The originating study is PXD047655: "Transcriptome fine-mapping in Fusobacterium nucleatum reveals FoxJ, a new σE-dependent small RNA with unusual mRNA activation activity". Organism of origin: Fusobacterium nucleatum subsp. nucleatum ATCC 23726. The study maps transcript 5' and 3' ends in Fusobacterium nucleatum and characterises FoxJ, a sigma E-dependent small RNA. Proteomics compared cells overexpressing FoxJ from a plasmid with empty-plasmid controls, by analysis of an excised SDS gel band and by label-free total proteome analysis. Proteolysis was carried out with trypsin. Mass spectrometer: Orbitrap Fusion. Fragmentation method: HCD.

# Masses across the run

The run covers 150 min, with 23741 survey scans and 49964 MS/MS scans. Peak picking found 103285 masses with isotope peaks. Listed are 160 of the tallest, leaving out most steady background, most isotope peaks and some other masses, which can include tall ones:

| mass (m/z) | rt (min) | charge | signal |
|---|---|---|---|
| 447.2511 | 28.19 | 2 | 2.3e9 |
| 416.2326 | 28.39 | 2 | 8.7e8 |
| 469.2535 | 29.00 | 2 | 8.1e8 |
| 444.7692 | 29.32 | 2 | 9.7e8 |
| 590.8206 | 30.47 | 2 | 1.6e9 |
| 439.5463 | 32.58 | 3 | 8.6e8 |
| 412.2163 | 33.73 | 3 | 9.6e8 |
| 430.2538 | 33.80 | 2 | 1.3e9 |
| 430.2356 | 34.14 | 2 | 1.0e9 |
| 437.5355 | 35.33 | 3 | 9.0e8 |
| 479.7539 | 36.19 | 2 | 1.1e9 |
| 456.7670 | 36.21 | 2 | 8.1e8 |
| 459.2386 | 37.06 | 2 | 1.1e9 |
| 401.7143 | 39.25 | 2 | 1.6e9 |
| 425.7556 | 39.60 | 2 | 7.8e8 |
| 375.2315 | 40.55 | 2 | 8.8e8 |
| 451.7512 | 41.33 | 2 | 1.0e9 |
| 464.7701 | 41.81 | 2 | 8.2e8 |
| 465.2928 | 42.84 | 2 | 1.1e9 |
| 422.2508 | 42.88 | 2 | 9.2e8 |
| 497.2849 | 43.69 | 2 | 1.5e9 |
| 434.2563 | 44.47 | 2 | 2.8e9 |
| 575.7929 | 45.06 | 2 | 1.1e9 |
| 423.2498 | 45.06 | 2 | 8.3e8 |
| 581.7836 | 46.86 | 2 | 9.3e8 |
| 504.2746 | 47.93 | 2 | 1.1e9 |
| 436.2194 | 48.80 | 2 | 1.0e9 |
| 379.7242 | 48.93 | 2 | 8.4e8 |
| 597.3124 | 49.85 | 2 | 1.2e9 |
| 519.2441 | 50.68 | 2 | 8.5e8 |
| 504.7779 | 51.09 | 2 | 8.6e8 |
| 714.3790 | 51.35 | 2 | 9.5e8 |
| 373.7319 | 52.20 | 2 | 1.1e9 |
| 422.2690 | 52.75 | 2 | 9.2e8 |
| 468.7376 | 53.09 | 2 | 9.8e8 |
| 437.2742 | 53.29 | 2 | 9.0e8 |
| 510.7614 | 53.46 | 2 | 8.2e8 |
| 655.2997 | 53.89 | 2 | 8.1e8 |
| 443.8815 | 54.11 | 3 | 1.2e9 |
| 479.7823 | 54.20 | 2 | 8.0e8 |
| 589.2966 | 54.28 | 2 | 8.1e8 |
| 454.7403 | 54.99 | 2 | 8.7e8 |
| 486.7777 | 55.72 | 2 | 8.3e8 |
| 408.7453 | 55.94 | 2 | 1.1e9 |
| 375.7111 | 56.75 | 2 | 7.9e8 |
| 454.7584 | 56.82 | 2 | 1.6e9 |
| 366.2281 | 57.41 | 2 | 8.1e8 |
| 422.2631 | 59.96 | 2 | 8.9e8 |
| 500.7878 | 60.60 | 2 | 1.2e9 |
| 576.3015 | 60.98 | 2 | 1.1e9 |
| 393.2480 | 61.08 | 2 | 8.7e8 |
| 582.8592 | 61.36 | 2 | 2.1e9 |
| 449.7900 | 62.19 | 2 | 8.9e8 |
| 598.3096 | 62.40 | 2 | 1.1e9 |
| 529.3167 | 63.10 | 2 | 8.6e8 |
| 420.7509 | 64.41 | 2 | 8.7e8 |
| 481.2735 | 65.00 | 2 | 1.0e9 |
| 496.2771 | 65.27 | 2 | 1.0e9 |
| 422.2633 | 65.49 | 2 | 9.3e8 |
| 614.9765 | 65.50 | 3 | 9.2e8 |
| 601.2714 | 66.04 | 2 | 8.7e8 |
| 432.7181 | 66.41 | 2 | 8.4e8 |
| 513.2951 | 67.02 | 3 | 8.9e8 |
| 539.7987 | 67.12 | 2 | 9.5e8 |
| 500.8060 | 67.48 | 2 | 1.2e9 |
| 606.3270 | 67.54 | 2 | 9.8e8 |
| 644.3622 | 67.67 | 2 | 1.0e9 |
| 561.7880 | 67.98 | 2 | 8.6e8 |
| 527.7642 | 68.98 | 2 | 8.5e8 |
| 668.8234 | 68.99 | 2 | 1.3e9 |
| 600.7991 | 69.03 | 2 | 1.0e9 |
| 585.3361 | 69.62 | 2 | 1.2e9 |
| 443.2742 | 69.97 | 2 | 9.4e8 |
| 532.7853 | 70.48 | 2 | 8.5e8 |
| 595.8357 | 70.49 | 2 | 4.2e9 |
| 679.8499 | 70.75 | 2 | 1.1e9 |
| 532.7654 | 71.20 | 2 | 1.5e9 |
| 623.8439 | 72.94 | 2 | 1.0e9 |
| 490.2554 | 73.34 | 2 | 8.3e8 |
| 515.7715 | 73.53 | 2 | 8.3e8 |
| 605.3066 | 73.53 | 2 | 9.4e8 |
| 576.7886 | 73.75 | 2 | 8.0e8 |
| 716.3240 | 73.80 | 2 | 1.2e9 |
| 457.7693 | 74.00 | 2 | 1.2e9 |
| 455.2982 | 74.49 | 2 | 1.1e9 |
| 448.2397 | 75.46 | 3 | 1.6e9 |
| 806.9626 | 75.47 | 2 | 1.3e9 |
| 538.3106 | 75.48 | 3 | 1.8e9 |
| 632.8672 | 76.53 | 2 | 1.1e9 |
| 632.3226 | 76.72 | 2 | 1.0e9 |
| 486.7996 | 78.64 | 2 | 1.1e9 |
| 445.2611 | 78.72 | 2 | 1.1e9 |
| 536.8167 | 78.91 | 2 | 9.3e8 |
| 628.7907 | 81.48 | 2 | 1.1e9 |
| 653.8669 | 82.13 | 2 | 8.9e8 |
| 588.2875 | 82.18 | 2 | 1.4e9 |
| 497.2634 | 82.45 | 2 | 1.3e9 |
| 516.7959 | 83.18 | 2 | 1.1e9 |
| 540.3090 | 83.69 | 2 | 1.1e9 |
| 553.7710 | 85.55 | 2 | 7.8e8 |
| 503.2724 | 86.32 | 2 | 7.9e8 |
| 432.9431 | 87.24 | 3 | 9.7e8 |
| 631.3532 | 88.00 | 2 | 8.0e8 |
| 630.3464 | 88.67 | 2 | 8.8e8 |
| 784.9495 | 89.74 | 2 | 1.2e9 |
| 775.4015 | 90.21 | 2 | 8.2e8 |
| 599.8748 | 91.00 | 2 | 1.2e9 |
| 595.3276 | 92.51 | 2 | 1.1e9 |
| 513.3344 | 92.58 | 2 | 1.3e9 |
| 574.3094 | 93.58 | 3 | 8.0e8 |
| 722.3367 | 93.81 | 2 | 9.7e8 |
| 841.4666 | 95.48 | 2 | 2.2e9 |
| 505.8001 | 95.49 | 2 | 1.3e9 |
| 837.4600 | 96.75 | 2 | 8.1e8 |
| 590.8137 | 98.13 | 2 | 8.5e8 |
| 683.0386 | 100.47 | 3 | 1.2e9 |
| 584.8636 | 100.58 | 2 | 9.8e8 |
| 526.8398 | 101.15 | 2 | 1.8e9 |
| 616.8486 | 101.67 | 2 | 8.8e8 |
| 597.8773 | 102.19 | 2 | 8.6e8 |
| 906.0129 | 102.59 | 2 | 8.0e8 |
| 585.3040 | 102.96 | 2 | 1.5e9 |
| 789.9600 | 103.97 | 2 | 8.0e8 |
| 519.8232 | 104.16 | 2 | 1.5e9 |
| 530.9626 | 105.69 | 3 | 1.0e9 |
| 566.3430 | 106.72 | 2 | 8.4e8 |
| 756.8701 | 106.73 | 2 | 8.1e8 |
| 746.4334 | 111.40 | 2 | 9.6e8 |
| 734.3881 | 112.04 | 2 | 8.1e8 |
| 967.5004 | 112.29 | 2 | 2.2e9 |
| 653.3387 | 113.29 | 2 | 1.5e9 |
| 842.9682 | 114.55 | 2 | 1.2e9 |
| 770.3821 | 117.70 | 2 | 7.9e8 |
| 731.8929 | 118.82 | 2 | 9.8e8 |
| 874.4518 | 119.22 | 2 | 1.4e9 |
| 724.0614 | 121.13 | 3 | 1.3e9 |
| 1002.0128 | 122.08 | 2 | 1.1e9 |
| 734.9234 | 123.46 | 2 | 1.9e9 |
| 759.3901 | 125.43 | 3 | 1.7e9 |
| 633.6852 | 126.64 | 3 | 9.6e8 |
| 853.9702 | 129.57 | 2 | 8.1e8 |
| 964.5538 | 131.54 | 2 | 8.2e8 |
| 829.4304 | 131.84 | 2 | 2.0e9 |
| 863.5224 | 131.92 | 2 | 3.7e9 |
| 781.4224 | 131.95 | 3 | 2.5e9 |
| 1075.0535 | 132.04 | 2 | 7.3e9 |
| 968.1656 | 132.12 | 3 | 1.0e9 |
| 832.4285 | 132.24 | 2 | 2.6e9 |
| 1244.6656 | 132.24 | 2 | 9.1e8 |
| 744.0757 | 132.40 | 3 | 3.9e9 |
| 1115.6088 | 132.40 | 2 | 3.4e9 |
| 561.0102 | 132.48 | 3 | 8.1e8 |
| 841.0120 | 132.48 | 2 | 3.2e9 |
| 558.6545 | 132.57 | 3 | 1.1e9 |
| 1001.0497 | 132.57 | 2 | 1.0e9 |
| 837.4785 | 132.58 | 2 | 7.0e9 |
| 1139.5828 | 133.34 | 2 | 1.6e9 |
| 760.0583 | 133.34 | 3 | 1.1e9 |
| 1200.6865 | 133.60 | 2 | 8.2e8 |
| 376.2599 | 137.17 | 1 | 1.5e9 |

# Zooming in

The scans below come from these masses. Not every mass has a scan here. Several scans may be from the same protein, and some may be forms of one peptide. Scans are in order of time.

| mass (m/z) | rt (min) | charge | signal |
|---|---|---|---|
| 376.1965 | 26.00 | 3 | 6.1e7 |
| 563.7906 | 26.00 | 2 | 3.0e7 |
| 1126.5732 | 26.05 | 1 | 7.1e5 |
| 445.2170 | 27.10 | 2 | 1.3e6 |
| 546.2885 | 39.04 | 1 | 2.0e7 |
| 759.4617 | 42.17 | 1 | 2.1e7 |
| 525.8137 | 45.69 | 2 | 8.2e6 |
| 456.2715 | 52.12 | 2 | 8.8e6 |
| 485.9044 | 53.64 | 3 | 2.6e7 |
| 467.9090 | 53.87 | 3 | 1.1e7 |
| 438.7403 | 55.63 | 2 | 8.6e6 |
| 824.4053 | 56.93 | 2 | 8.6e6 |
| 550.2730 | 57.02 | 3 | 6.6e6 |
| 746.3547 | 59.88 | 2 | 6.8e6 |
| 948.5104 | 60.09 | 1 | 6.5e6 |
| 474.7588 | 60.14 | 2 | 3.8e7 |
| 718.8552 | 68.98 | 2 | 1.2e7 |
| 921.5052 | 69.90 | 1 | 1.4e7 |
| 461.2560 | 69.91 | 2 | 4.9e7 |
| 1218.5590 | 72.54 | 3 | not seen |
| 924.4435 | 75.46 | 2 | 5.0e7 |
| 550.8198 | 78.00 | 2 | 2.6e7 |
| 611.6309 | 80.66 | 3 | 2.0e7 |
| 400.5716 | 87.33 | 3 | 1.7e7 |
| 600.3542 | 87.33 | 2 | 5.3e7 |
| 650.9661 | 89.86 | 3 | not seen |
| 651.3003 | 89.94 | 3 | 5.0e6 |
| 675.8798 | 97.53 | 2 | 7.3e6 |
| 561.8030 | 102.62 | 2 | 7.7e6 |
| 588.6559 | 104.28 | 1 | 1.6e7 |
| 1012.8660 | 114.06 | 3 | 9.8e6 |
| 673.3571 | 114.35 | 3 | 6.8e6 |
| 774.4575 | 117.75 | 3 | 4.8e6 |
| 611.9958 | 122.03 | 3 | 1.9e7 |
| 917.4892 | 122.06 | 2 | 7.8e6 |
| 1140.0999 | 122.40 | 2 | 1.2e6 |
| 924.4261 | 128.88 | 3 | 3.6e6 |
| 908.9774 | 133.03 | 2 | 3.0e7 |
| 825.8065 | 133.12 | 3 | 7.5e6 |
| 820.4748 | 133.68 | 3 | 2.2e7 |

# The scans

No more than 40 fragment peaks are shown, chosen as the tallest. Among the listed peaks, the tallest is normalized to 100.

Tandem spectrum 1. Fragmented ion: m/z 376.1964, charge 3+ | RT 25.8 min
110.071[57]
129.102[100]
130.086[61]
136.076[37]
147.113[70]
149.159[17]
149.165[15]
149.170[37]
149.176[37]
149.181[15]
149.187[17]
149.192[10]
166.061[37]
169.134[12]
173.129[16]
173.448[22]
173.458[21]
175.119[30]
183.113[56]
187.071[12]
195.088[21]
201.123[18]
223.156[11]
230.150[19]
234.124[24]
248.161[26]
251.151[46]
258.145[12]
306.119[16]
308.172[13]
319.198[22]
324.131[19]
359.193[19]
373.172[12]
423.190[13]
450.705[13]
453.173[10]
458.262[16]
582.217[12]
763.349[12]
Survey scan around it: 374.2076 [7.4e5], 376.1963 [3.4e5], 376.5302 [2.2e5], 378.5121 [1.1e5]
Best match: IIHGEEEATK
Certainty: almost certain
From: Tyrosine--tRNA ligase (tyrS, Q8RH57)
Fragment matches: y1 at 147.113, y2 at 248.161, y3 at 319.198, y7 at 763.349, y8++ at 450.705, y1-H2O at 129.102, y1-NH3 at 130.086, y2-H2O at 230.150, y7-H2O++ at 373.172, HGE-H2O internal at 306.119, IHG internal at 308.172, HGE internal at 324.131, HGEE internal at 453.173, imm. H at 110.071

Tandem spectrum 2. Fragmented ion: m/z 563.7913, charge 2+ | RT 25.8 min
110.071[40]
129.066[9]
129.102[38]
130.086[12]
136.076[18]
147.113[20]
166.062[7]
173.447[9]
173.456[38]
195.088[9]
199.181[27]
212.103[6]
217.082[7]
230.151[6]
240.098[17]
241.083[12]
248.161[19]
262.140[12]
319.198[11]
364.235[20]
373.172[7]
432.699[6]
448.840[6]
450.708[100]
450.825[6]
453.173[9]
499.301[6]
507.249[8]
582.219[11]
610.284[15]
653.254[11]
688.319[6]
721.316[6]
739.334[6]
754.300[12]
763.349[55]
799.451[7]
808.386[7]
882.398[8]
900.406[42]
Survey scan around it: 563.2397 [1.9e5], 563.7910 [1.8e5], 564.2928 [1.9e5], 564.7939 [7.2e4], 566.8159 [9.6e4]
Same neutral mass as scan 1, at another charge and at about the same time. Recurring here: scan 1's y1, y2, y3, y7 and y8++.
Best match: IIHGEEEATK
Certainty: almost certain
From: Tyrosine--tRNA ligase (tyrS, Q8RH57)
Fragment matches: y1 at 147.113, y2 at 248.161, y3 at 319.198, y7 at 763.349, y8 at 900.406, y8++ at 450.708, y9++ at 507.249, b3 at 364.235, b7 at 808.386, y1-H2O at 129.102, y1-NH3 at 130.086, y2-H2O at 230.151, y6-H2O at 688.319, y7-H2O++ at 373.172, y8-H2O at 882.398, a2 at 199.181, HG internal at 195.088, HGEE internal at 453.173, imm. H at 110.071

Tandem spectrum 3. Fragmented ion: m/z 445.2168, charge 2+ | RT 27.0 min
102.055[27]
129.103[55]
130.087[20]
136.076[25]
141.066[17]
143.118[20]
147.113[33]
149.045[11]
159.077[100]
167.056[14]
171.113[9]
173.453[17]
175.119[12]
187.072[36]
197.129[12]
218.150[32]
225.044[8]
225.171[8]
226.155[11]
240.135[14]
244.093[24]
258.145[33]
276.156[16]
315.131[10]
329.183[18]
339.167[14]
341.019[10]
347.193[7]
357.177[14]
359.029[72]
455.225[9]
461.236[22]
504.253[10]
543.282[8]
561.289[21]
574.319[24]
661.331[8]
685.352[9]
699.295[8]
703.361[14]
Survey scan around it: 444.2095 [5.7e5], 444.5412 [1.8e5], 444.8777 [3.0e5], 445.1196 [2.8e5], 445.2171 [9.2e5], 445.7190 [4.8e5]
Best match: DAEINEAK
Certainty: almost certain
From: Tyrosine--tRNA ligase (tyrS, Q8RH57)
Fragment matches: y1 at 147.113, y2 at 218.150, y3 at 347.193, y4 at 461.236, y5 at 574.319, y6 at 703.361, b2 at 187.072, y1-H2O at 129.103, y1-NH3 at 130.087, y3-H2O at 329.183, y6-H2O at 685.352, a2 at 159.077, NEA internal at 315.131, EIN-H2O internal at 339.167, EIN internal at 357.177, imm. E at 102.055

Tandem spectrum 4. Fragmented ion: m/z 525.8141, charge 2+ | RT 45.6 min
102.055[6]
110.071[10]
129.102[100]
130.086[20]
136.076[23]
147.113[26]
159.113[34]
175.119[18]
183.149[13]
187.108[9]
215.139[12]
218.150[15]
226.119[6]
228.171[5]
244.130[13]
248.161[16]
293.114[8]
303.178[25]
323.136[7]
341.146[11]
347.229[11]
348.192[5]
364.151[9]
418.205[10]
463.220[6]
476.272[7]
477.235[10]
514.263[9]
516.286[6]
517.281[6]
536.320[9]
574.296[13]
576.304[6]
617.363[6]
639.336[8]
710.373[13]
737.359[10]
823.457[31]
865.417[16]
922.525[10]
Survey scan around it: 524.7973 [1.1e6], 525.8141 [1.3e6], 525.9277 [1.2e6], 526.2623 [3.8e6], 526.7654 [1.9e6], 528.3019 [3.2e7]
Best match: KVLAYEVTK
Certainty: almost certain
From: Tyrosine--tRNA ligase (tyrS, Q8RH57)
Fragment matches: y1 at 147.113, y2 at 248.161, y3 at 347.229, y4 at 476.272, y5 at 639.336, y6 at 710.373, y7 at 823.457, y8 at 922.525, b2 at 228.171, y1-H2O at 129.102, y1-NH3 at 130.086, LAY internal at 348.192, AYE internal at 364.151, AYEV internal at 463.220, LAYE internal at 477.235, imm. E at 102.055, imm. Y at 136.076

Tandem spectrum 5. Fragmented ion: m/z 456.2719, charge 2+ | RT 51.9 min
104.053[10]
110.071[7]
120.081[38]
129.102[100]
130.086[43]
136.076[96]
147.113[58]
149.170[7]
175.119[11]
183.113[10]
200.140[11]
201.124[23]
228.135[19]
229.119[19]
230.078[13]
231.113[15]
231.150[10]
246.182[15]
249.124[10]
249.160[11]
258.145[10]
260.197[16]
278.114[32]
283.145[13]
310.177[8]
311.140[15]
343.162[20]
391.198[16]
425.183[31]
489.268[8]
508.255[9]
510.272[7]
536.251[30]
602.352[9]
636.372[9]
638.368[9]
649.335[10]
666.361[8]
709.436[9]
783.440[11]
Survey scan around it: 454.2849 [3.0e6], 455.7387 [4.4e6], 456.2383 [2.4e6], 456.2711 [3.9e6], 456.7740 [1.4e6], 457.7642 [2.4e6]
Best match: KFYNIVK
Certainty: almost certain
From: Tyrosine--tRNA ligase (tyrS, Q8RH57)
Fragment matches: y1 at 147.113, y2 at 246.182, y5 at 636.372, y6 at 783.440, b5 at 666.361, y1-H2O at 129.102, y1-NH3 at 130.086, y5-NH3++ at 310.177, b4-NH3 at 536.251, b5-NH3 at 649.335, a5 at 638.368, NI-CO internal at 200.140, NI internal at 228.135, YN internal at 278.114, FY-CO internal at 283.145, FY internal at 311.140, YNI internal at 391.198, FYN internal at 425.183, imm. F at 120.081, imm. Y at 136.076

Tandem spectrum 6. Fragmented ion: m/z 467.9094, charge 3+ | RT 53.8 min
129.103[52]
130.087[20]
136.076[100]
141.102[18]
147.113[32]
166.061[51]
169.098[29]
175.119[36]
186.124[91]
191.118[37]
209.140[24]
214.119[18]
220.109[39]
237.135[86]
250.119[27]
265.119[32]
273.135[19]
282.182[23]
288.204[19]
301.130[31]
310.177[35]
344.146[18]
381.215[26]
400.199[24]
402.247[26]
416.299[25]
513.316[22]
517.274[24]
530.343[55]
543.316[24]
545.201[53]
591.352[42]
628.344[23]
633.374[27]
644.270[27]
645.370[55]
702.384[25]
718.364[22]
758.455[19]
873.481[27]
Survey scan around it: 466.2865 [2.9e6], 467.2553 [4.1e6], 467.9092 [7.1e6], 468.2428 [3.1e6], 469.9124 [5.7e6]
Best match: VHYEDLDNLRK
Certainty: almost certain
From: ATP synthase, subunit C (ntpC, D5RFM9)
Fragment matches: y1 at 147.113, y3 at 416.299, y4 at 530.343, y5 at 645.370, y6 at 758.455, y7 at 873.481, b2 at 237.135, b3 at 400.199, b5 at 644.270, y1-H2O at 129.103, y1-NH3 at 130.087, y4-NH3 at 513.316, y5-NH3 at 628.344, a2 at 209.140, HY-CO internal at 273.135, HY internal at 301.130, DLD internal at 344.146, HYED internal at 545.201, imm. Y at 136.076

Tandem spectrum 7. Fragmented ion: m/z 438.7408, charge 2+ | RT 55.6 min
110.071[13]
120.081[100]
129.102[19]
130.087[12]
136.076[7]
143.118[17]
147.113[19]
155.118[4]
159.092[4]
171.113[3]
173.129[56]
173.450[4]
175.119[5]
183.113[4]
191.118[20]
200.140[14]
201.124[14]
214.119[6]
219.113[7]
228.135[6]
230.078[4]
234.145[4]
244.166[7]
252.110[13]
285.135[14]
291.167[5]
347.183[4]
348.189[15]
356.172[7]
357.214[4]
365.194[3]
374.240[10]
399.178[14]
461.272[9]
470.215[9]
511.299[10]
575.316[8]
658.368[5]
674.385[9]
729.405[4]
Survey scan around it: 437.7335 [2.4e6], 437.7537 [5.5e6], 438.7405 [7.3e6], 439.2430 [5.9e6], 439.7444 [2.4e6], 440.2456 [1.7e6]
Best match: FAFHNIK
Certainty: almost certain
From: ATP synthase, subunit C (ntpC, D5RFM9)
Fragment matches: y1 at 147.113, y3 at 374.240, y4 at 511.299, y5 at 658.368, y6 at 729.405, b2 at 219.113, y1-H2O at 129.102, y1-NH3 at 130.087, y3-NH3 at 357.214, a2 at 191.118, NI-CO internal at 200.140, NI internal at 228.135, HN internal at 252.110, FH internal at 285.135, AFH internal at 356.172, HNI internal at 365.194, FHN internal at 399.178, AFHN internal at 470.215, imm. H at 110.071, imm. F at 120.081

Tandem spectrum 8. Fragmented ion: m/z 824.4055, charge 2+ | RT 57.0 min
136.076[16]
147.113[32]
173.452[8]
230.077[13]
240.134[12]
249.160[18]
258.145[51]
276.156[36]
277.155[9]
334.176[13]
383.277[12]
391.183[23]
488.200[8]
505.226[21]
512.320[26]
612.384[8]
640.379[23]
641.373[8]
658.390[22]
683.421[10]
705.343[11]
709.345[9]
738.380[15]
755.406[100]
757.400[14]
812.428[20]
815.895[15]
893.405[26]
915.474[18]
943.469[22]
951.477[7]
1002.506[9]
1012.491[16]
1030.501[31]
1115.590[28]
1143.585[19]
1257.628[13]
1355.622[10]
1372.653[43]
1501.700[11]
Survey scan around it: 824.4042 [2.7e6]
Best match: RLIEQN(deam)GMSLNDEK
Certainty: almost certain
From: Tyrosine--tRNA ligase (tyrS, Q8RH57)
Fragment matches: y1 at 147.113, y2 at 276.156, y3 at 391.183, y4 at 505.226, y6 at 705.343, y8 at 893.405, b3 at 383.277, b4 at 512.320, b5 at 640.379, b6 at 755.406, b7 at 812.428, b8 at 943.469, b9 at 1030.501, b10 at 1143.585, b11 at 1257.628, b12 at 1372.653, b13 at 1501.700, y2-H2O at 258.145, y4-NH3 at 488.200, b6-NH3 at 738.380, b9-H2O at 1012.491, b12-NH3 at 1355.622, a5 at 612.384, a8 at 915.474, a9 at 1002.506, a10 at 1115.590, p-NH3++ at 815.895, ND internal at 230.077

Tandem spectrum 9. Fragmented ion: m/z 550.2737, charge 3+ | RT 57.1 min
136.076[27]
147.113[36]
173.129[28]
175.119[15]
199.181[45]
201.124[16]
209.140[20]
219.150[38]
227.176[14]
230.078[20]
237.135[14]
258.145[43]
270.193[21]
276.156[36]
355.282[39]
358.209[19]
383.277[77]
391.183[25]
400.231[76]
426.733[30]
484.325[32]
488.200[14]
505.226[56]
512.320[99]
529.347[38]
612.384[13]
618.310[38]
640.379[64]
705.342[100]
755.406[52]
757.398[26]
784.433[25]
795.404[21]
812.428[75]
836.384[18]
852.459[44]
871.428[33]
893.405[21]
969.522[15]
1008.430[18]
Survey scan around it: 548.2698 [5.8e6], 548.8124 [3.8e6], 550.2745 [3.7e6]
Best match: RLIEQN(deam)GMSLNDEK via the M+1 peak
Certainty: highly likely
From: Tyrosine--tRNA ligase (tyrS, Q8RH57)
Fragment matches: y1 at 147.113, y2 at 276.156, y3 at 391.183, y4 at 505.226, y5 at 618.310, y6 at 705.342, y7 at 836.384, y8 at 893.405, y9 at 1008.430, b2 at 270.193, b3 at 383.277, b4 at 512.320, b5 at 640.379, b6 at 755.406, b7 at 812.428, y2-H2O at 258.145, y4-NH3 at 488.200, b7-NH3 at 795.404, a3 at 355.282, a4 at 484.325, a5 at 612.384, a7 at 784.433, SL-CO internal at 173.129, LI-CO internal at 199.181, SL internal at 201.124, LI internal at 227.176, ND internal at 230.078

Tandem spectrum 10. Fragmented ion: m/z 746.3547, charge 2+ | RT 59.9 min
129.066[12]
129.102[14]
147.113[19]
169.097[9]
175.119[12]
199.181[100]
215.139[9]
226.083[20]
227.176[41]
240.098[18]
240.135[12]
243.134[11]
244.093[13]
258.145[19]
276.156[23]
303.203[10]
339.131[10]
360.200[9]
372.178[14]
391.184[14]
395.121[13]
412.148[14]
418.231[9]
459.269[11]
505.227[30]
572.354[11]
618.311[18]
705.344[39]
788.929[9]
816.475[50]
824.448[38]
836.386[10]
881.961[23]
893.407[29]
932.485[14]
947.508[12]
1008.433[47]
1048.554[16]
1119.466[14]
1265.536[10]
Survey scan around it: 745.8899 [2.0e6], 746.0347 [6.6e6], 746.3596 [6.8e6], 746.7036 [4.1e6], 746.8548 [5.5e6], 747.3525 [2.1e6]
Compared with scan 8, this peptide measures about 156.10 Da lighter. Recurring here: that scan's y1, y2, y3, y4, y6 and y8. Moved by the same mass: scan 8's b3 to 227.176 (b2 here).
Best match: LIEQN(deam)GMSLNDEK
Certainty: almost certain
From: Tyrosine--tRNA ligase (tyrS, Q8RH57)
Fragment matches: y1 at 147.113, y2 at 276.156, y3 at 391.184, y4 at 505.227, y5 at 618.311, y6 at 705.344, y7 at 836.386, y8 at 893.407, y9 at 1008.433, y11 at 1265.536, b2 at 227.176, y1-H2O at 129.102, y2-H2O at 258.145, y10-NH3 at 1119.466, a2 at 199.181, IE-CO internal at 215.139, IE internal at 243.134, QN(deam) internal at 244.093

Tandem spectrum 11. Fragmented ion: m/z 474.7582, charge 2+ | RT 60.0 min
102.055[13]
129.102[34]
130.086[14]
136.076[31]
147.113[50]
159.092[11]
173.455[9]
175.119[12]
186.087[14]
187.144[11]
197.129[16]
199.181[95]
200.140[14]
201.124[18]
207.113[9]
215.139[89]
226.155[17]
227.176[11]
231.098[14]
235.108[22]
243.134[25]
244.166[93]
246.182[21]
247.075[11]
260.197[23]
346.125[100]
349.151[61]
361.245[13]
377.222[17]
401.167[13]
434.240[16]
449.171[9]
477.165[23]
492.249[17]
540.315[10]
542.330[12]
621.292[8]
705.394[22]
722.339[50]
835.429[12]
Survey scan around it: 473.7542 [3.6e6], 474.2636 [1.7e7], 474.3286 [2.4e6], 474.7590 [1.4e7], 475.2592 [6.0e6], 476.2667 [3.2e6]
Best match: LITEDMVK
Certainty: almost certain
From: Bifunctional protein FolD (folD, Q8RDM4)
Fragment matches: y1 at 147.113, y2 at 246.182, y3 at 377.222, y4 at 492.249, y5 at 621.292, y6 at 722.339, y7 at 835.429, b2 at 227.176, y1-H2O at 129.102, y1-NH3 at 130.086, a2 at 199.181, TED internal at 346.125, TEDM internal at 477.165, imm. E at 102.055

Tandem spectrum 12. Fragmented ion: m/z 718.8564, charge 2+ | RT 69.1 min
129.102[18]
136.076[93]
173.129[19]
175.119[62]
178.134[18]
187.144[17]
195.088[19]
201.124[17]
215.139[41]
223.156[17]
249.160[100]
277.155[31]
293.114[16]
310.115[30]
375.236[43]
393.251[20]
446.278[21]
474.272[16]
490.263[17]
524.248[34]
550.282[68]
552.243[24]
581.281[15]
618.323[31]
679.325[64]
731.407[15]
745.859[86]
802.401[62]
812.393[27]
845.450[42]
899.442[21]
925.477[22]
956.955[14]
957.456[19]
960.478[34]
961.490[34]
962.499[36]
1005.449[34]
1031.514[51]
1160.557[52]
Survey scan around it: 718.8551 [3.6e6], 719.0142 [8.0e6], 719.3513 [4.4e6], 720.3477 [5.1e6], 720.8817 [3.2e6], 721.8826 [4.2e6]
Best match: LYEADNLQDSIR
Certainty: almost certain
From: ATP synthase, subunit C (ntpC, D5RFM9)
Fragment matches: y1 at 175.119, y3 at 375.236, y4 at 490.263, y5 at 618.323, y6 at 731.407, y7 at 845.450, y8 at 960.478, y9 at 1031.514, y10 at 1160.557, b2 at 277.155, a2 at 249.160, SI-CO internal at 173.129, SI internal at 201.124, YE internal at 293.114, imm. Y at 136.076

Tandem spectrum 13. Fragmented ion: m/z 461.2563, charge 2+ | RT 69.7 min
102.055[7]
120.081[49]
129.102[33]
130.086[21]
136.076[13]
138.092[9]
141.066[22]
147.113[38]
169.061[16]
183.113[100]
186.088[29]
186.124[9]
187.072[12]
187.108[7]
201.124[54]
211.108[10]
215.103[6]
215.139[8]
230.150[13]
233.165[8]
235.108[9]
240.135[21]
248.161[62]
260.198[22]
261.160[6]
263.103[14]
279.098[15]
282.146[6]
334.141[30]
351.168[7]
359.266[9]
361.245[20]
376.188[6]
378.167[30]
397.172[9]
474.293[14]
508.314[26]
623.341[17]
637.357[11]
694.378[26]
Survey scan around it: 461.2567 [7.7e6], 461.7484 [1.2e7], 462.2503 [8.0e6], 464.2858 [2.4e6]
Best match: ANVYDVLK
Certainty: almost certain
From: Tyrosine--tRNA ligase (tyrS, Q8RH57)
Fragment matches: y1 at 147.113, y2 at 260.198, y3 at 359.266, y4 at 474.293, y5 at 637.357, b2 at 186.088, y1-H2O at 129.102, y1-NH3 at 130.086, b2-NH3 at 169.061, VYD internal at 378.167, imm. Y at 136.076
Likely interfering peptide: EVADFLTK/2 at m/z 461.75, with y2 at 248.161, y3 at 361.245, y4 at 508.314, y5 at 623.341, y6 at 694.378

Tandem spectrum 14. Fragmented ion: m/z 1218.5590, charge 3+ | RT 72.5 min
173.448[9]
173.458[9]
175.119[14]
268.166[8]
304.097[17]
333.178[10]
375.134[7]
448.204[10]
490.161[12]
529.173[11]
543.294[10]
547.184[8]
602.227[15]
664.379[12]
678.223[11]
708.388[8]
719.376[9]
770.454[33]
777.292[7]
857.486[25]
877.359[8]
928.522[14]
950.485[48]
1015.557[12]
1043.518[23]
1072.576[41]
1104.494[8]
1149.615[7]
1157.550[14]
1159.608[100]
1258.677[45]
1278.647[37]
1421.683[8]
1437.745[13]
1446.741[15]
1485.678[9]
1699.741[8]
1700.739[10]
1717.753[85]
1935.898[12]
Best match: unknown

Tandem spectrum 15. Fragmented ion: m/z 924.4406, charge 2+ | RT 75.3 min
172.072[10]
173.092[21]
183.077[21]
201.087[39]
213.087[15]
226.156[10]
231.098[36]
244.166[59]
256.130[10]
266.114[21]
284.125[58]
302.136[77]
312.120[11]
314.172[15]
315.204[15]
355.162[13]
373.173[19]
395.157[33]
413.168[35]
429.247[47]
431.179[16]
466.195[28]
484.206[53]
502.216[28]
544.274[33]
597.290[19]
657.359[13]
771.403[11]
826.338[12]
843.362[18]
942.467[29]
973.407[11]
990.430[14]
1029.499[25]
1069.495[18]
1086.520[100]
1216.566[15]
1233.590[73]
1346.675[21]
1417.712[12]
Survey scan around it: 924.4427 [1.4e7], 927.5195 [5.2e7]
Best match: EATEALFGSGNNLDNAPK
Certainty: almost certain
From: Tyrosine--tRNA ligase (tyrS, Q8RH57)
Fragment matches: y2 at 244.166, y3 at 315.204, y4 at 429.247, y5 at 544.274, y6 at 657.359, y7 at 771.403, y9 at 942.467, y10 at 1029.499, y11 at 1086.520, y12 at 1233.590, y13 at 1346.675, y14 at 1417.712, b2 at 201.087, b3 at 302.136, b4 at 431.179, b5 at 502.216, y2-H2O at 226.156, y11-NH3 at 1069.495, y12-NH3 at 1216.566, b2-H2O at 183.077, b3-H2O at 284.125, b4-H2O at 413.168, b5-H2O at 484.206, b6-H2O at 597.290, a2 at 173.092, GN internal at 172.072, TE-H2O internal at 213.087, TE internal at 231.098, EAL internal at 314.172, ATEA internal at 373.173

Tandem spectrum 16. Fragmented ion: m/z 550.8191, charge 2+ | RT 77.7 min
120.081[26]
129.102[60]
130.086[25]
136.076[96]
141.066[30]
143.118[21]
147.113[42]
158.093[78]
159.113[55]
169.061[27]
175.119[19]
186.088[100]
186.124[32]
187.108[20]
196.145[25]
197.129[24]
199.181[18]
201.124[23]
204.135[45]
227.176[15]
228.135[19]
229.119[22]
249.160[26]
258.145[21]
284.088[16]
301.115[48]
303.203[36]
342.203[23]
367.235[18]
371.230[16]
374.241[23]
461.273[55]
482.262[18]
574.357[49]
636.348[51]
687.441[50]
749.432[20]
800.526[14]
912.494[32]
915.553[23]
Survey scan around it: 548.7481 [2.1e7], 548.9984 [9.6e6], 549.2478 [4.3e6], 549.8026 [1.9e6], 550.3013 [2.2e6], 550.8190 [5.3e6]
Best match: NADILISAVGK
Certainty: almost certain
From: Bifunctional protein FolD (folD, Q8RDM4)
Fragment matches: y1 at 147.113, y2 at 204.135, y3 at 303.203, y4 at 374.241, y5 at 461.273, y6 at 574.357, y7 at 687.441, y8 at 800.526, y9 at 915.553, b2 at 186.088, b3 at 301.115, y1-H2O at 129.102, y1-NH3 at 130.086, y2-H2O at 186.124, y2-NH3 at 187.108, b2-NH3 at 169.061, b3-NH3 at 284.088, a2 at 158.093, IL-CO internal at 199.181, IS internal at 201.124, IL internal at 227.176, AVG internal at 228.135, DI internal at 229.119, SAV internal at 258.145, DIL internal at 342.203, ISAV internal at 371.230

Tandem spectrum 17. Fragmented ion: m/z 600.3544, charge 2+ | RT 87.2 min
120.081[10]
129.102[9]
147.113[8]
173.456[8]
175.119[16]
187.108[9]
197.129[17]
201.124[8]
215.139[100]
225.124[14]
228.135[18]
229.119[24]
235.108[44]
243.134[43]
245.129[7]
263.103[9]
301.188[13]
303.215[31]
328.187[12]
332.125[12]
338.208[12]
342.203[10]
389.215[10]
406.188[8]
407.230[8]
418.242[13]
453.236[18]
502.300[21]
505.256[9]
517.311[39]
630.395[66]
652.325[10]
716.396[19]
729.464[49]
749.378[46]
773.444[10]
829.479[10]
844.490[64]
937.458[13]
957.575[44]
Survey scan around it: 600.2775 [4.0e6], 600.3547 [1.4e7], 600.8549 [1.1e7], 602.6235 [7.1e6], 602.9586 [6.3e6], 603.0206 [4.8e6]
Best match: ELLDVLVDRK
Certainty: almost certain
From: Tyrosine--tRNA ligase (tyrS, Q8RH57)
Fragment matches: y1 at 147.113, y2 at 303.215, y3 at 418.242, y4 at 517.311, y5 at 630.395, y6 at 729.464, y7 at 844.490, y8 at 957.575, b2 at 243.134, y1-H2O at 129.102, b2-H2O at 225.124, b3-H2O at 338.208, b4-H2O at 453.236, a2 at 215.139, LD-CO internal at 201.124, LD internal at 229.119, LDV internal at 328.187, LLD internal at 342.203

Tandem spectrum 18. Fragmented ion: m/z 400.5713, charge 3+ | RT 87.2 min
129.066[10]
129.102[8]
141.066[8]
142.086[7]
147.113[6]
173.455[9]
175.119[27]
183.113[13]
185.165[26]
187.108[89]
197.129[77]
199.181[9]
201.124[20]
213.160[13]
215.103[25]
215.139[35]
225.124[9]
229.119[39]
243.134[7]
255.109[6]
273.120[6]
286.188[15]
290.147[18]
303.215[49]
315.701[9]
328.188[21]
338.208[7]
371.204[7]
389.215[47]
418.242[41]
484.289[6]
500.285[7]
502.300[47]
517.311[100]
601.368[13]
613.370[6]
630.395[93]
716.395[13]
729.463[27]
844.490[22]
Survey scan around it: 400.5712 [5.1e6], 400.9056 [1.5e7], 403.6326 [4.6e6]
The same neutral mass as scan 17, at another charge and at about the same time. Shared peaks include that scan's b2, y1, y2, y3, y4, y5, y6 and y7.
Best match: ELLDVLVDRK
Certainty: almost certain
From: Tyrosine--tRNA ligase (tyrS, Q8RH57)
Fragment matches: y1 at 147.113, y2 at 303.215, y3 at 418.242, y4 at 517.311, y5 at 630.395, y5++ at 315.701, y6 at 729.463, y7 at 844.490, b2 at 243.134, y1-H2O at 129.102, y2-NH3 at 286.188, y4-NH3 at 500.285, y5-NH3 at 613.370, b2-H2O at 225.124, b3-H2O at 338.208, a2 at 215.139, VL-CO internal at 185.165, DV-CO internal at 187.108, LD-CO internal at 201.124, VL internal at 213.160, DV internal at 215.103, LD internal at 229.119, LDV internal at 328.188, VDR internal at 371.204, LVDR internal at 484.289

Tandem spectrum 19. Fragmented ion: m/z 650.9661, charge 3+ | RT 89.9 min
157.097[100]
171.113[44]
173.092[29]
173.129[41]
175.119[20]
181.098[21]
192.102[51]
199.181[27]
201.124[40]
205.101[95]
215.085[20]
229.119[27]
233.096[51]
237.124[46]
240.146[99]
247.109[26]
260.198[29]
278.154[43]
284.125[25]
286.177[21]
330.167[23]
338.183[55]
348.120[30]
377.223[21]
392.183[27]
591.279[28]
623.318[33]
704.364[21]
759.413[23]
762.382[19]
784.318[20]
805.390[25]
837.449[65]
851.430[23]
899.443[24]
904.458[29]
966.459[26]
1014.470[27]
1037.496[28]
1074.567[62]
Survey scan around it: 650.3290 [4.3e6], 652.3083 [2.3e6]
Best match: TMMTVEMIDHNVEC(cam)IK
Certainty: highly likely
From: Tyrosine--tRNA ligase (tyrS, Q8RH57)
Fragment matches: y2 at 260.198, y6 at 762.382, y7 at 899.443, y8 at 1014.470, b2 at 233.096, b2-H2O at 215.085, a2 at 205.101

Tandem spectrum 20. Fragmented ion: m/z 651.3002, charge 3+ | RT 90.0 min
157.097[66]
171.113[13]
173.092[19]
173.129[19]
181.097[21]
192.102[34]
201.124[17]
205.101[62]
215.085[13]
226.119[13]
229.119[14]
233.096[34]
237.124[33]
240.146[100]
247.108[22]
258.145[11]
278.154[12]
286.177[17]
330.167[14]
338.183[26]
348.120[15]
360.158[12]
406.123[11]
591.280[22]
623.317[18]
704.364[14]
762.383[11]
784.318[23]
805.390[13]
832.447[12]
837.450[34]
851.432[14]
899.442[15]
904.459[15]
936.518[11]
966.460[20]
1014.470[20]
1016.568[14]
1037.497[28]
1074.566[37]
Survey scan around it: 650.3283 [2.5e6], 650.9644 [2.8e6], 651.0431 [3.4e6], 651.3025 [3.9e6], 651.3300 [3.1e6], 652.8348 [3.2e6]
Best match: TMMTVEMIDHNVEC(cam)IK via the M+1 peak
Certainty: highly likely
From: Tyrosine--tRNA ligase (tyrS, Q8RH57)
Fragment matches: y6 at 762.383, y7 at 899.442, y8 at 1014.470, b2 at 233.096, b2-H2O at 215.085, a2 at 205.101

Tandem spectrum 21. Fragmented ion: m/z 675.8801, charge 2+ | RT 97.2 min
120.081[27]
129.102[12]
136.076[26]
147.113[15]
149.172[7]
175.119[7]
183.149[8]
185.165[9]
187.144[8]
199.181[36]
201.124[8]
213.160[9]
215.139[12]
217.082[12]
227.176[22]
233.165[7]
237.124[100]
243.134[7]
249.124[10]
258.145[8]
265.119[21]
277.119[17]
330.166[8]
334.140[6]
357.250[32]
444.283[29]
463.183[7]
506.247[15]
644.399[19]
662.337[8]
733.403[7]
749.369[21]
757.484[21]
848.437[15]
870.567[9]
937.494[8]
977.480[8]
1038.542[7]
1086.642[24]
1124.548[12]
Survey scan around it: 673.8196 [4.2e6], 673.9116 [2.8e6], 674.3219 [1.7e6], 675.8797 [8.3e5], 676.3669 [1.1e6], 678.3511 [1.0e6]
Best match: TYSEILSISPIK
Certainty: almost certain
From: ATP synthase, subunit C (ntpC, D5RFM9)
Fragment matches: y1 at 147.113, y3 at 357.250, y4 at 444.283, y6 at 644.399, y7 at 757.484, y8 at 870.567, y10 at 1086.642, b2 at 265.119, y1-H2O at 129.102, b3-H2O at 334.140, b4-H2O at 463.183, a2 at 237.124, LS internal at 201.124, EI-CO internal at 215.139, SE internal at 217.082, EI internal at 243.134, SEI internal at 330.166, imm. Y at 136.076
Likely interfering peptide: ILFEVSGVTEEK/2 at m/z 675.87, with b2 at 227.176, y4 at 506.247, y6 at 662.337, y7 at 749.369, y8 at 848.437, y9 at 977.480, y10 at 1124.548

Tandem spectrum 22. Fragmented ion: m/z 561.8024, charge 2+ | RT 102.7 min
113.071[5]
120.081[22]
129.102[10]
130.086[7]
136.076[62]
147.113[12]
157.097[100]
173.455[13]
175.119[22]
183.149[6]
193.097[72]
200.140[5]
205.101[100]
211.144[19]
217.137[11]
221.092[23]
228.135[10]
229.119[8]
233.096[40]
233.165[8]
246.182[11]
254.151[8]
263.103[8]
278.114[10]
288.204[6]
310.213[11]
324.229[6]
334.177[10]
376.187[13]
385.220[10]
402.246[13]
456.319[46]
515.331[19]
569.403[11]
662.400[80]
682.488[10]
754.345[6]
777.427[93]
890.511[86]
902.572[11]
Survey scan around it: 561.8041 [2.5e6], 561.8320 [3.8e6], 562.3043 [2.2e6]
Best match: TMIDFINIR
Certainty: almost certain
From: ATP synthase, subunit C (ntpC, D5RFM9)
Fragment matches: y1 at 175.119, y2 at 288.204, y3 at 402.246, y4 at 515.331, y5 at 662.400, y6 at 777.427, y7 at 890.511, b2 at 233.096, y3-NH3 at 385.220, a2 at 205.101, IN-CO internal at 200.140, IN internal at 228.135, ID internal at 229.119, DF internal at 263.103, IDF internal at 376.187, imm. F at 120.081

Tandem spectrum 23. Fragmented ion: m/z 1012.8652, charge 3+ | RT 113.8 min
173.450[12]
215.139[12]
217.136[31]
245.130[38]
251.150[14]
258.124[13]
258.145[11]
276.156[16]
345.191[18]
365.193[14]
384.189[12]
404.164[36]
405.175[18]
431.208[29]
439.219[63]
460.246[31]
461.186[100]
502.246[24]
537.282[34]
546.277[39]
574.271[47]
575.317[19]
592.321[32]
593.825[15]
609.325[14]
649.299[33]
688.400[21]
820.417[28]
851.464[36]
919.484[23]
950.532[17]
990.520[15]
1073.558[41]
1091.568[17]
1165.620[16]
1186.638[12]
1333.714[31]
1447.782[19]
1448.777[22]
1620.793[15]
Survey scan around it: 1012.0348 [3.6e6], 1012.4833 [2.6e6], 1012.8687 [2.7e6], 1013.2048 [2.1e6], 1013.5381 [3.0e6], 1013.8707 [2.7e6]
Best match: IHNINPMVATILVGDDPASQVYLNSQVK
Certainty: almost certain
From: Bifunctional protein FolD (folD, Q8RDM4)
Fragment matches: y5 at 575.317, y6 at 688.400, y7 at 851.464, y8 at 950.532, y10 at 1165.620, y12 at 1333.714, y15 at 1620.793, b2 at 251.150, b3 at 365.193, b5 at 592.321, b6++ at 345.191, b7 at 820.417, b8 at 919.484, b8++ at 460.246, b9 at 990.520, b10 at 1091.568, b10-H2O at 1073.558, b10-H2O++ at 537.282, b11-H2O at 1186.638, b11-H2O++ at 593.825, TI internal at 215.139, PASQ internal at 384.189

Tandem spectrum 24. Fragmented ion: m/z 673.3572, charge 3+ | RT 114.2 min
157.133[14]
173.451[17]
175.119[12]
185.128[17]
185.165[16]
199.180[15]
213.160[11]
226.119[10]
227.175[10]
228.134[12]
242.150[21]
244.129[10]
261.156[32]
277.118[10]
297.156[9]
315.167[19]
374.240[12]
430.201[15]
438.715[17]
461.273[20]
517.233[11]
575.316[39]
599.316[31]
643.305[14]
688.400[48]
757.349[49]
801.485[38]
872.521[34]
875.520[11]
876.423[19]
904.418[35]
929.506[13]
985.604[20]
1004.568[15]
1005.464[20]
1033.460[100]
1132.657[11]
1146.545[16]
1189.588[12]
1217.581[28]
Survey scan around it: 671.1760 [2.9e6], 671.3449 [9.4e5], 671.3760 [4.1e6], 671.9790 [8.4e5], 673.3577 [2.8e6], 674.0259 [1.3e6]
Best match: IDREENFELALLNSLNK
Certainty: almost certain
From: ATP synthase, subunit C (ntpC, D5RFM9)
Fragment matches: y2 at 261.156, y3 at 374.240, y4 at 461.273, y5 at 575.316, y6 at 688.400, y7 at 801.485, y8 at 872.521, y9 at 985.604, b5 at 643.305, b6 at 757.349, b7 at 904.418, b8 at 1033.460, b8++ at 517.233, b9 at 1146.545, b10 at 1217.581, y2-NH3 at 244.129, a7 at 876.423, a8 at 1005.464, a10 at 1189.588, LA-CO internal at 157.133, LA internal at 185.128, LL-CO internal at 199.180, LL internal at 227.175, LN internal at 228.134, FE internal at 277.118, LNS-H2O internal at 297.156, LNS internal at 315.167

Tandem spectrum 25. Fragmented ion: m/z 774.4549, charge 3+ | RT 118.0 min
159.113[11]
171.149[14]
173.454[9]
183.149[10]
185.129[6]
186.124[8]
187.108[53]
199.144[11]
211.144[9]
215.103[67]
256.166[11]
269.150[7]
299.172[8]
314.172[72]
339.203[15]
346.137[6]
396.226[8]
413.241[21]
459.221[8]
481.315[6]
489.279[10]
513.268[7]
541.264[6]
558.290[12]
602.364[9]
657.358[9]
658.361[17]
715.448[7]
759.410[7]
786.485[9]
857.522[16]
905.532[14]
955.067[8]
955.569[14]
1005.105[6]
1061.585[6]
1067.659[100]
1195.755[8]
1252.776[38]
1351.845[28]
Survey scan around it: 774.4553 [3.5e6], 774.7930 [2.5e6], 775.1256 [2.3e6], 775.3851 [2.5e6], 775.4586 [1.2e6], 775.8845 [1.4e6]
Best match: DVVVVGSSNIVGKPIAALILNSR
Certainty: almost certain
From: Bifunctional protein FolD (folD, Q8RDM4)
Fragment matches: y4 at 489.279, y5 at 602.364, y6 at 715.448, y7 at 786.485, y8 at 857.522, y10 at 1067.659, y11 at 1195.755, y12 at 1252.776, y13 at 1351.845, y18++ at 905.532, y19++ at 955.067, b2 at 215.103, b3 at 314.172, b4 at 413.241, a2 at 187.108, VV-CO internal at 171.149, PI-CO internal at 183.149, IA internal at 185.129, GK internal at 186.124, VV internal at 199.144, PI internal at 211.144, VVG internal at 256.166, GSSN internal at 346.137, y19++ M+1 at 955.569

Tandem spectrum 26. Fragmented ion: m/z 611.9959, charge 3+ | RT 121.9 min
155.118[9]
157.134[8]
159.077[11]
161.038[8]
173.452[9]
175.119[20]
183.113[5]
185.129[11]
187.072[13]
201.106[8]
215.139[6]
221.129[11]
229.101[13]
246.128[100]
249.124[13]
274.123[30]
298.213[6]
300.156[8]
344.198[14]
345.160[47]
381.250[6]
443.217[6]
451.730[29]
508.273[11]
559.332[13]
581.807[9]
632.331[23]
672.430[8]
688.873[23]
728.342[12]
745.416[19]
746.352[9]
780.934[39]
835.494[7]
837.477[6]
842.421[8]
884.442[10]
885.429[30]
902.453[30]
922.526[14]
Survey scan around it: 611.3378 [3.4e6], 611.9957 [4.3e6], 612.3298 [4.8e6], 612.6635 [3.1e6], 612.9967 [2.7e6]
Best match: C(cam)LALLTFLPMDEVRR
Certainty: almost certain
From: Tyrosine--tRNA ligase (tyrS, Q8RH57)
Fragment matches: y1 at 175.119, y4 at 559.332, y7 at 902.453, y7++ at 451.730, y8++ at 508.273, y9++ at 581.807, y10++ at 632.331, y11++ at 688.873, y12++ at 745.416, y13++ at 780.934, y14++ at 837.477, b2 at 274.123, b3 at 345.160, y7-H2O at 884.442, y7-NH3 at 885.429, y7-NH3++ at 443.217, a2 at 246.128, LA-CO internal at 157.134, LA internal at 185.129, PM-CO internal at 201.106, LT internal at 215.139, TF-CO internal at 221.129, PM internal at 229.101, TF internal at 249.124, LAL internal at 298.213, PMDEVR internal at 728.342

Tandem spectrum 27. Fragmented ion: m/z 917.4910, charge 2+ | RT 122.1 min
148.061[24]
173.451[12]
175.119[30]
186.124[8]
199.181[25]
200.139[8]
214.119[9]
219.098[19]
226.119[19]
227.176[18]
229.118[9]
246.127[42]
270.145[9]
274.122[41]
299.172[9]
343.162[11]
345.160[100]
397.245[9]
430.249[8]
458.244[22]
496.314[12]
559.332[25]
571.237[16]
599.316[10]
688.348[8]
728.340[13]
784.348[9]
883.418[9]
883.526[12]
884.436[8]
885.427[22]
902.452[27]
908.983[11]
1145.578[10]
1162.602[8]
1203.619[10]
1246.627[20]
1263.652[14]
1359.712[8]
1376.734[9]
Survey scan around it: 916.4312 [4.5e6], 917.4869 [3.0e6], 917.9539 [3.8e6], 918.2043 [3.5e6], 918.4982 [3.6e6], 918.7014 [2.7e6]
The same neutral mass as scan 26, at another charge and at about the same time. Recurring here: scan 26's b2, b3, y1, y4 and y7.
Best match: C(cam)LALLTFLPMDEVRR
Certainty: almost certain
From: Tyrosine--tRNA ligase (tyrS, Q8RH57)
Fragment matches: y1 at 175.119, y4 at 559.332, y7 at 902.452, y9 at 1162.602, y10 at 1263.652, y11 at 1376.734, b2 at 274.122, b3 at 345.160, b4 at 458.244, y7-H2O at 884.436, y7-NH3 at 885.427, y9-NH3 at 1145.578, y10-NH3 at 1246.627, y11-NH3 at 1359.712, a2 at 246.127, a4 at 430.249, p-NH3++ at 908.983, LL-CO internal at 199.181, LL internal at 227.176, EV internal at 229.118, PMDEVR internal at 728.340

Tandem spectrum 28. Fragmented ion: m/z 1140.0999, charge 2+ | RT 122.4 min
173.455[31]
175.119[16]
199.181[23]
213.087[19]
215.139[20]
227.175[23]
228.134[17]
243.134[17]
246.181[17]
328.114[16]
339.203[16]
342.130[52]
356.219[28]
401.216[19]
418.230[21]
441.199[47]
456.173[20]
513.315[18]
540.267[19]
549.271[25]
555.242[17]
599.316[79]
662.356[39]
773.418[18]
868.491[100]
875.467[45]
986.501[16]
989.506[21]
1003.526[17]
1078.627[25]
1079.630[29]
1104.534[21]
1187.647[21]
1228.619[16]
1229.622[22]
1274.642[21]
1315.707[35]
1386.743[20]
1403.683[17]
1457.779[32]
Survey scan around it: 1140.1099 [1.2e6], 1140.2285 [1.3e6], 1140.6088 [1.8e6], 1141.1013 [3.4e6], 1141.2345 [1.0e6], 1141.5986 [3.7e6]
Best match: DTEVDGIMINLPLPPQINATK
Certainty: about even
From: Bifunctional protein FolD (folD, Q8RDM4), if the peptide is right
Fragment matches: y8 at 868.491, y10 at 1078.627, b3-H2O at 328.114, y10 M+1 at 1079.630

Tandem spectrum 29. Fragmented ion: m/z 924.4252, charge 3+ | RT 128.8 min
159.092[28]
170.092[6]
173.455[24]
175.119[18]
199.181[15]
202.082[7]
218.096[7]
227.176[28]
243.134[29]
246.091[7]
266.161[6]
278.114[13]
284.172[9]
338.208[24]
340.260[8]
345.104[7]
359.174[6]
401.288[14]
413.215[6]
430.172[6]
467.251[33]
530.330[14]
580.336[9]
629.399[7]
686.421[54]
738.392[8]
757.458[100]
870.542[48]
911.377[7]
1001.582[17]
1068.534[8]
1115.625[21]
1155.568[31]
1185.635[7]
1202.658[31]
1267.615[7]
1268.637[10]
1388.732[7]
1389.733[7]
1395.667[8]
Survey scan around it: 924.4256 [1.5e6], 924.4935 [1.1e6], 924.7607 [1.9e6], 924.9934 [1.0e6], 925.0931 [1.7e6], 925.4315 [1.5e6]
Best match: YNC(cam)TMQLGGDDQWSNMIAGVELLR
Certainty: almost certain
From: Tyrosine--tRNA ligase (tyrS, Q8RH57)
Fragment matches: y1 at 175.119, y3 at 401.288, y4 at 530.330, y5 at 629.399, y6 at 686.421, y7 at 757.458, y8 at 870.542, y9 at 1001.582, y10 at 1115.625, y11 at 1202.658, y12 at 1388.732, b2 at 278.114, b7 at 911.377, y11-NH3 at 1185.635, LL-CO internal at 199.181, SN internal at 202.082, NM-CO internal at 218.096, LL internal at 227.176, EL internal at 243.134, NM internal at 246.091, GGDD internal at 345.104, NMI internal at 359.174, DQW internal at 430.172, imm. W at 159.092, y12 M+1 at 1389.733

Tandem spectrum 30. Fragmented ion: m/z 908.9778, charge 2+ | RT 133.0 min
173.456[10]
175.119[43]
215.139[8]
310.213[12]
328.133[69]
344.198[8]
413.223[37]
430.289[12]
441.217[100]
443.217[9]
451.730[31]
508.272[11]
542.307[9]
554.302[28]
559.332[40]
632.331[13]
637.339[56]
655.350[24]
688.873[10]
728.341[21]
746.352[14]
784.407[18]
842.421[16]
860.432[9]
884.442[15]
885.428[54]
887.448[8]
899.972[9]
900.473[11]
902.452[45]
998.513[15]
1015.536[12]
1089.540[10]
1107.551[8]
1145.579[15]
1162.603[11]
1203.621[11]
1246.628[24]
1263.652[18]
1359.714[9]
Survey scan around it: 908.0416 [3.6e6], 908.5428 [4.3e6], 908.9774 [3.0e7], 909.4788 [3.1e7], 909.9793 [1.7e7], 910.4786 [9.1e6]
Relative to scan 26, the neutral mass is about 17.02 Da lighter. The peaks in common include scan 26's y1, y4, y7, y7++, y8++, y10++ and y11++. Moved by the same mass: that scan's b3 to 328.133.
Best match: C(pyrocam)LALLTFLPMDEVRR
Certainty: more likely than not
From: Tyrosine--tRNA ligase (tyrS, Q8RH57), if the peptide is right
Fragment matches: y1 at 175.119, y3 at 430.289, y4 at 559.332, y7 at 902.452, y7++ at 451.730, y8 at 1015.536, y8++ at 508.272, y9 at 1162.603, y10 at 1263.652, y10++ at 632.331, y11++ at 688.873, b3 at 328.133, b4 at 441.217, b5 at 554.302, b6 at 655.350, y4-NH3 at 542.307, y7-H2O at 884.442, y7-NH3 at 885.428, y7-NH3++ at 443.217, y8-NH3 at 998.513, y9-NH3 at 1145.579, y10-NH3 at 1246.628, y11-NH3 at 1359.714, b6-H2O at 637.339, b7-H2O at 784.407, a4 at 413.223, p-H2O++ at 899.972, LT internal at 215.139, PMDEVR internal at 728.341, p-H2O++ M+1 at 900.473

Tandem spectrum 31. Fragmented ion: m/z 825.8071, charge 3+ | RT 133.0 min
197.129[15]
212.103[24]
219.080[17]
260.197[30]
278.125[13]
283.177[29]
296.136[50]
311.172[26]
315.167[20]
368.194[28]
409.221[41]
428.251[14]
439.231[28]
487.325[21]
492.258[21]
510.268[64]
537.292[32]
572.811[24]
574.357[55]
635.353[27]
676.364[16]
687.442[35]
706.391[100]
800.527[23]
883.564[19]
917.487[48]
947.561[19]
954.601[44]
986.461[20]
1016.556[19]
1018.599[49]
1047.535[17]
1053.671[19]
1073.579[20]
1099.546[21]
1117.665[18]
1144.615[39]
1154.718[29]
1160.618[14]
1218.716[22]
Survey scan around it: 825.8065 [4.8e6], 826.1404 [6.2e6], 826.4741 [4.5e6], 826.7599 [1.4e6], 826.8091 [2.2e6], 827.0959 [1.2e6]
Best match: ASHITPVPGGVGALTVAM(ox)LLSNILK
Certainty: almost certain
From: Bifunctional protein FolD (folD, Q8RDM4)
Fragment matches: y2 at 260.197, y4 at 487.325, y5 at 574.357, y6 at 687.442, y7 at 800.527, y8 at 947.561, y9 at 1018.599, y10 at 1117.665, y11 at 1218.716, b3 at 296.136, b4 at 409.221, b5 at 510.268, b7 at 706.391, b10 at 917.487, b11 at 1016.556, b12 at 1073.579, b12++ at 537.292, b13 at 1144.615, b13++ at 572.811, y8-CH4SO at 883.564, y9-CH4SO at 954.601, y10-CH4SO at 1053.671, y11-CH4SO at 1154.718, b3-H2O at 278.125, b5-H2O at 492.258, PV internal at 197.129, PGG internal at 212.103, AM(ox) internal at 219.080, VPGG internal at 311.172, LSN internal at 315.167, PGGVG internal at 368.194, LLSN internal at 428.251, SHIT internal at 439.231

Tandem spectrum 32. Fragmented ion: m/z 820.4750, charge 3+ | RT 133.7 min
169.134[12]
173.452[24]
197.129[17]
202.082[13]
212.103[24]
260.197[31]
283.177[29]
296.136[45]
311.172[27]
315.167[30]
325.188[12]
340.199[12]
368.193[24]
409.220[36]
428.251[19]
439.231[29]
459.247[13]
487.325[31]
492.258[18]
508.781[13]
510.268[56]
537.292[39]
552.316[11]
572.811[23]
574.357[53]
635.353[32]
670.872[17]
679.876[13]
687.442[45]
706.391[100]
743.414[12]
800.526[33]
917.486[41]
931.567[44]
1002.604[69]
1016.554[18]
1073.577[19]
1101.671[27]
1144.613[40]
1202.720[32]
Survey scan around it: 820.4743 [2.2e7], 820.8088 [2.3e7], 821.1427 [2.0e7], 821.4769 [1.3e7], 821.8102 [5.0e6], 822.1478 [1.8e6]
Compared with scan 31, this peptide measures about 16.00 Da lighter. Shared peaks include that scan's b12++, b13, b13++, y2, y4, y5, y6 and y7. Moved by the same mass: scan 31's y8 to 931.567, y9 to 1002.604, y10 to 1101.671, y11 to 1202.720.
Best match: ASHITPVPGGVGALTVAMLLSNILK
Certainty: almost certain
From: Bifunctional protein FolD (folD, Q8RDM4)
Fragment matches: y2 at 260.197, y4 at 487.325, y5 at 574.357, y6 at 687.442, y7 at 800.526, y8 at 931.567, y9 at 1002.604, y10 at 1101.671, y11 at 1202.720, b3 at 296.136, b4 at 409.220, b5 at 510.268, b7 at 706.391, b10 at 917.486, b10++ at 459.247, b11 at 1016.554, b11++ at 508.781, b12 at 1073.577, b12++ at 537.292, b13 at 1144.613, b13++ at 572.811, b15++ at 679.876, b5-H2O at 492.258, b15-H2O++ at 670.872, PV-CO internal at 169.134, PV internal at 197.129, SN internal at 202.082, PGG internal at 212.103, VPGG internal at 311.172, LSN internal at 315.167, PGGVG internal at 368.193, LLSN internal at 428.251, SHIT internal at 439.231

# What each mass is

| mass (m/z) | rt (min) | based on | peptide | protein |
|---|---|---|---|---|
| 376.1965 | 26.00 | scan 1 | IIHGEEEATK | tyrS |
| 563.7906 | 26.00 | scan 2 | IIHGEEEATK | tyrS |
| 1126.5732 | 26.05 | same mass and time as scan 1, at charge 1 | IIHGEEEATK | tyrS |
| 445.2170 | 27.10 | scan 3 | DAEINEAK | tyrS |
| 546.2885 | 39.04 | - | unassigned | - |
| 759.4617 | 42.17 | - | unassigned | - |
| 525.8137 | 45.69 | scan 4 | KVLAYEVTK | tyrS |
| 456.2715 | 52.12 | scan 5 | KFYNIVK | tyrS |
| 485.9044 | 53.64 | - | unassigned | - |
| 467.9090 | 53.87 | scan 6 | VHYEDLDNLRK | ntpC |
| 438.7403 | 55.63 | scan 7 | FAFHNIK | ntpC |
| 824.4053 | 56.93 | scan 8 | RLIEQN(deam)GMSLNDEK | tyrS |
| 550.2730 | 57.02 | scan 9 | RLIEQN(deam)GMSLNDEK via the M+1 peak | tyrS |
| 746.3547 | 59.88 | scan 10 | LIEQN(deam)GMSLNDEK | tyrS |
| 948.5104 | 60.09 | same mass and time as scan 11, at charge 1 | LITEDMVK | folD |
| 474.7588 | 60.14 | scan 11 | LITEDMVK | folD |
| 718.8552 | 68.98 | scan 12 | LYEADNLQDSIR | ntpC |
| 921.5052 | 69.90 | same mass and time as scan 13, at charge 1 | ANVYDVLK | tyrS |
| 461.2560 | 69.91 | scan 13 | ANVYDVLK | tyrS |
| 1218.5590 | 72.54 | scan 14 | unassigned | - |
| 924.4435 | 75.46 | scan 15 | EATEALFGSGNNLDNAPK | tyrS |
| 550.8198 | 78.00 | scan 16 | NADILISAVGK | folD |
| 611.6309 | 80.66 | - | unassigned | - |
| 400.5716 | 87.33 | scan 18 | ELLDVLVDRK | tyrS |
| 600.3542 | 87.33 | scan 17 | ELLDVLVDRK | tyrS |
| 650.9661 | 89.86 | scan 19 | TMMTVEMIDHNVEC(cam)IK | tyrS |
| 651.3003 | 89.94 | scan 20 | TMMTVEMIDHNVEC(cam)IK via the M+1 peak | tyrS |
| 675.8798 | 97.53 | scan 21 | TYSEILSISPIK | ntpC |
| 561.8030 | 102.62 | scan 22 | TMIDFINIR | ntpC |
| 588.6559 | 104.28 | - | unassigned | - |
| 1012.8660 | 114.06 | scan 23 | IHNINPMVATILVGDDPASQVYLNSQVK | folD |
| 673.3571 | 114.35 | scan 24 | IDREENFELALLNSLNK | ntpC |
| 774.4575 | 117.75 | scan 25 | DVVVVGSSNIVGKPIAALILNSR | folD |
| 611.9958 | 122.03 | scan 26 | C(cam)LALLTFLPMDEVRR | tyrS |
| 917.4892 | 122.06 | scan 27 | C(cam)LALLTFLPMDEVRR | tyrS |
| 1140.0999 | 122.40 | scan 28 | DTEVDGIMINLPLPPQINATK (uncertain) | folD, if the peptide is right |
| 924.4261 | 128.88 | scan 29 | YNC(cam)TMQLGGDDQWSNMIAGVELLR | tyrS |
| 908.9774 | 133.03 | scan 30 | C(pyrocam)LALLTFLPMDEVRR (uncertain) | tyrS, if the peptide is right |
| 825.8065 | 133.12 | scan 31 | ASHITPVPGGVGALTVAM(ox)LLSNILK | folD |
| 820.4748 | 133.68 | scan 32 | ASHITPVPGGVGALTVAMLLSNILK | folD |

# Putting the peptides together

- Scans 1, 2, 3, 4, 5, 8, 9, 10, 13, 15, 17, 18, 19, 20, 26, 27 and 29: 12 peptides of Tyrosine--tRNA ligase (tyrS, Q8RH57). These scans cover residues 6-13, 92-107, 187-210, 268-282, 288-314, 317-334, 345-354, 364-377 and 399-405 of its 406 residues. Scan 30 may belong here too.
- Scans 6, 7, 12, 21, 22 and 24: 6 peptides of ATP synthase, subunit C (ntpC, D5RFM9). These scans cover residues 29-40, 54-82, 92-98, 117-127 and 190-198 of its 333 residues.
- Scans 11, 16, 23, 25, 31 and 32: 5 peptides of Bifunctional protein FolD (folD, Q8RDM4). These scans cover residues 26-53, 159-181, 200-210, 213-220 and 250-274 of its 283 residues. Scan 28 may belong here too.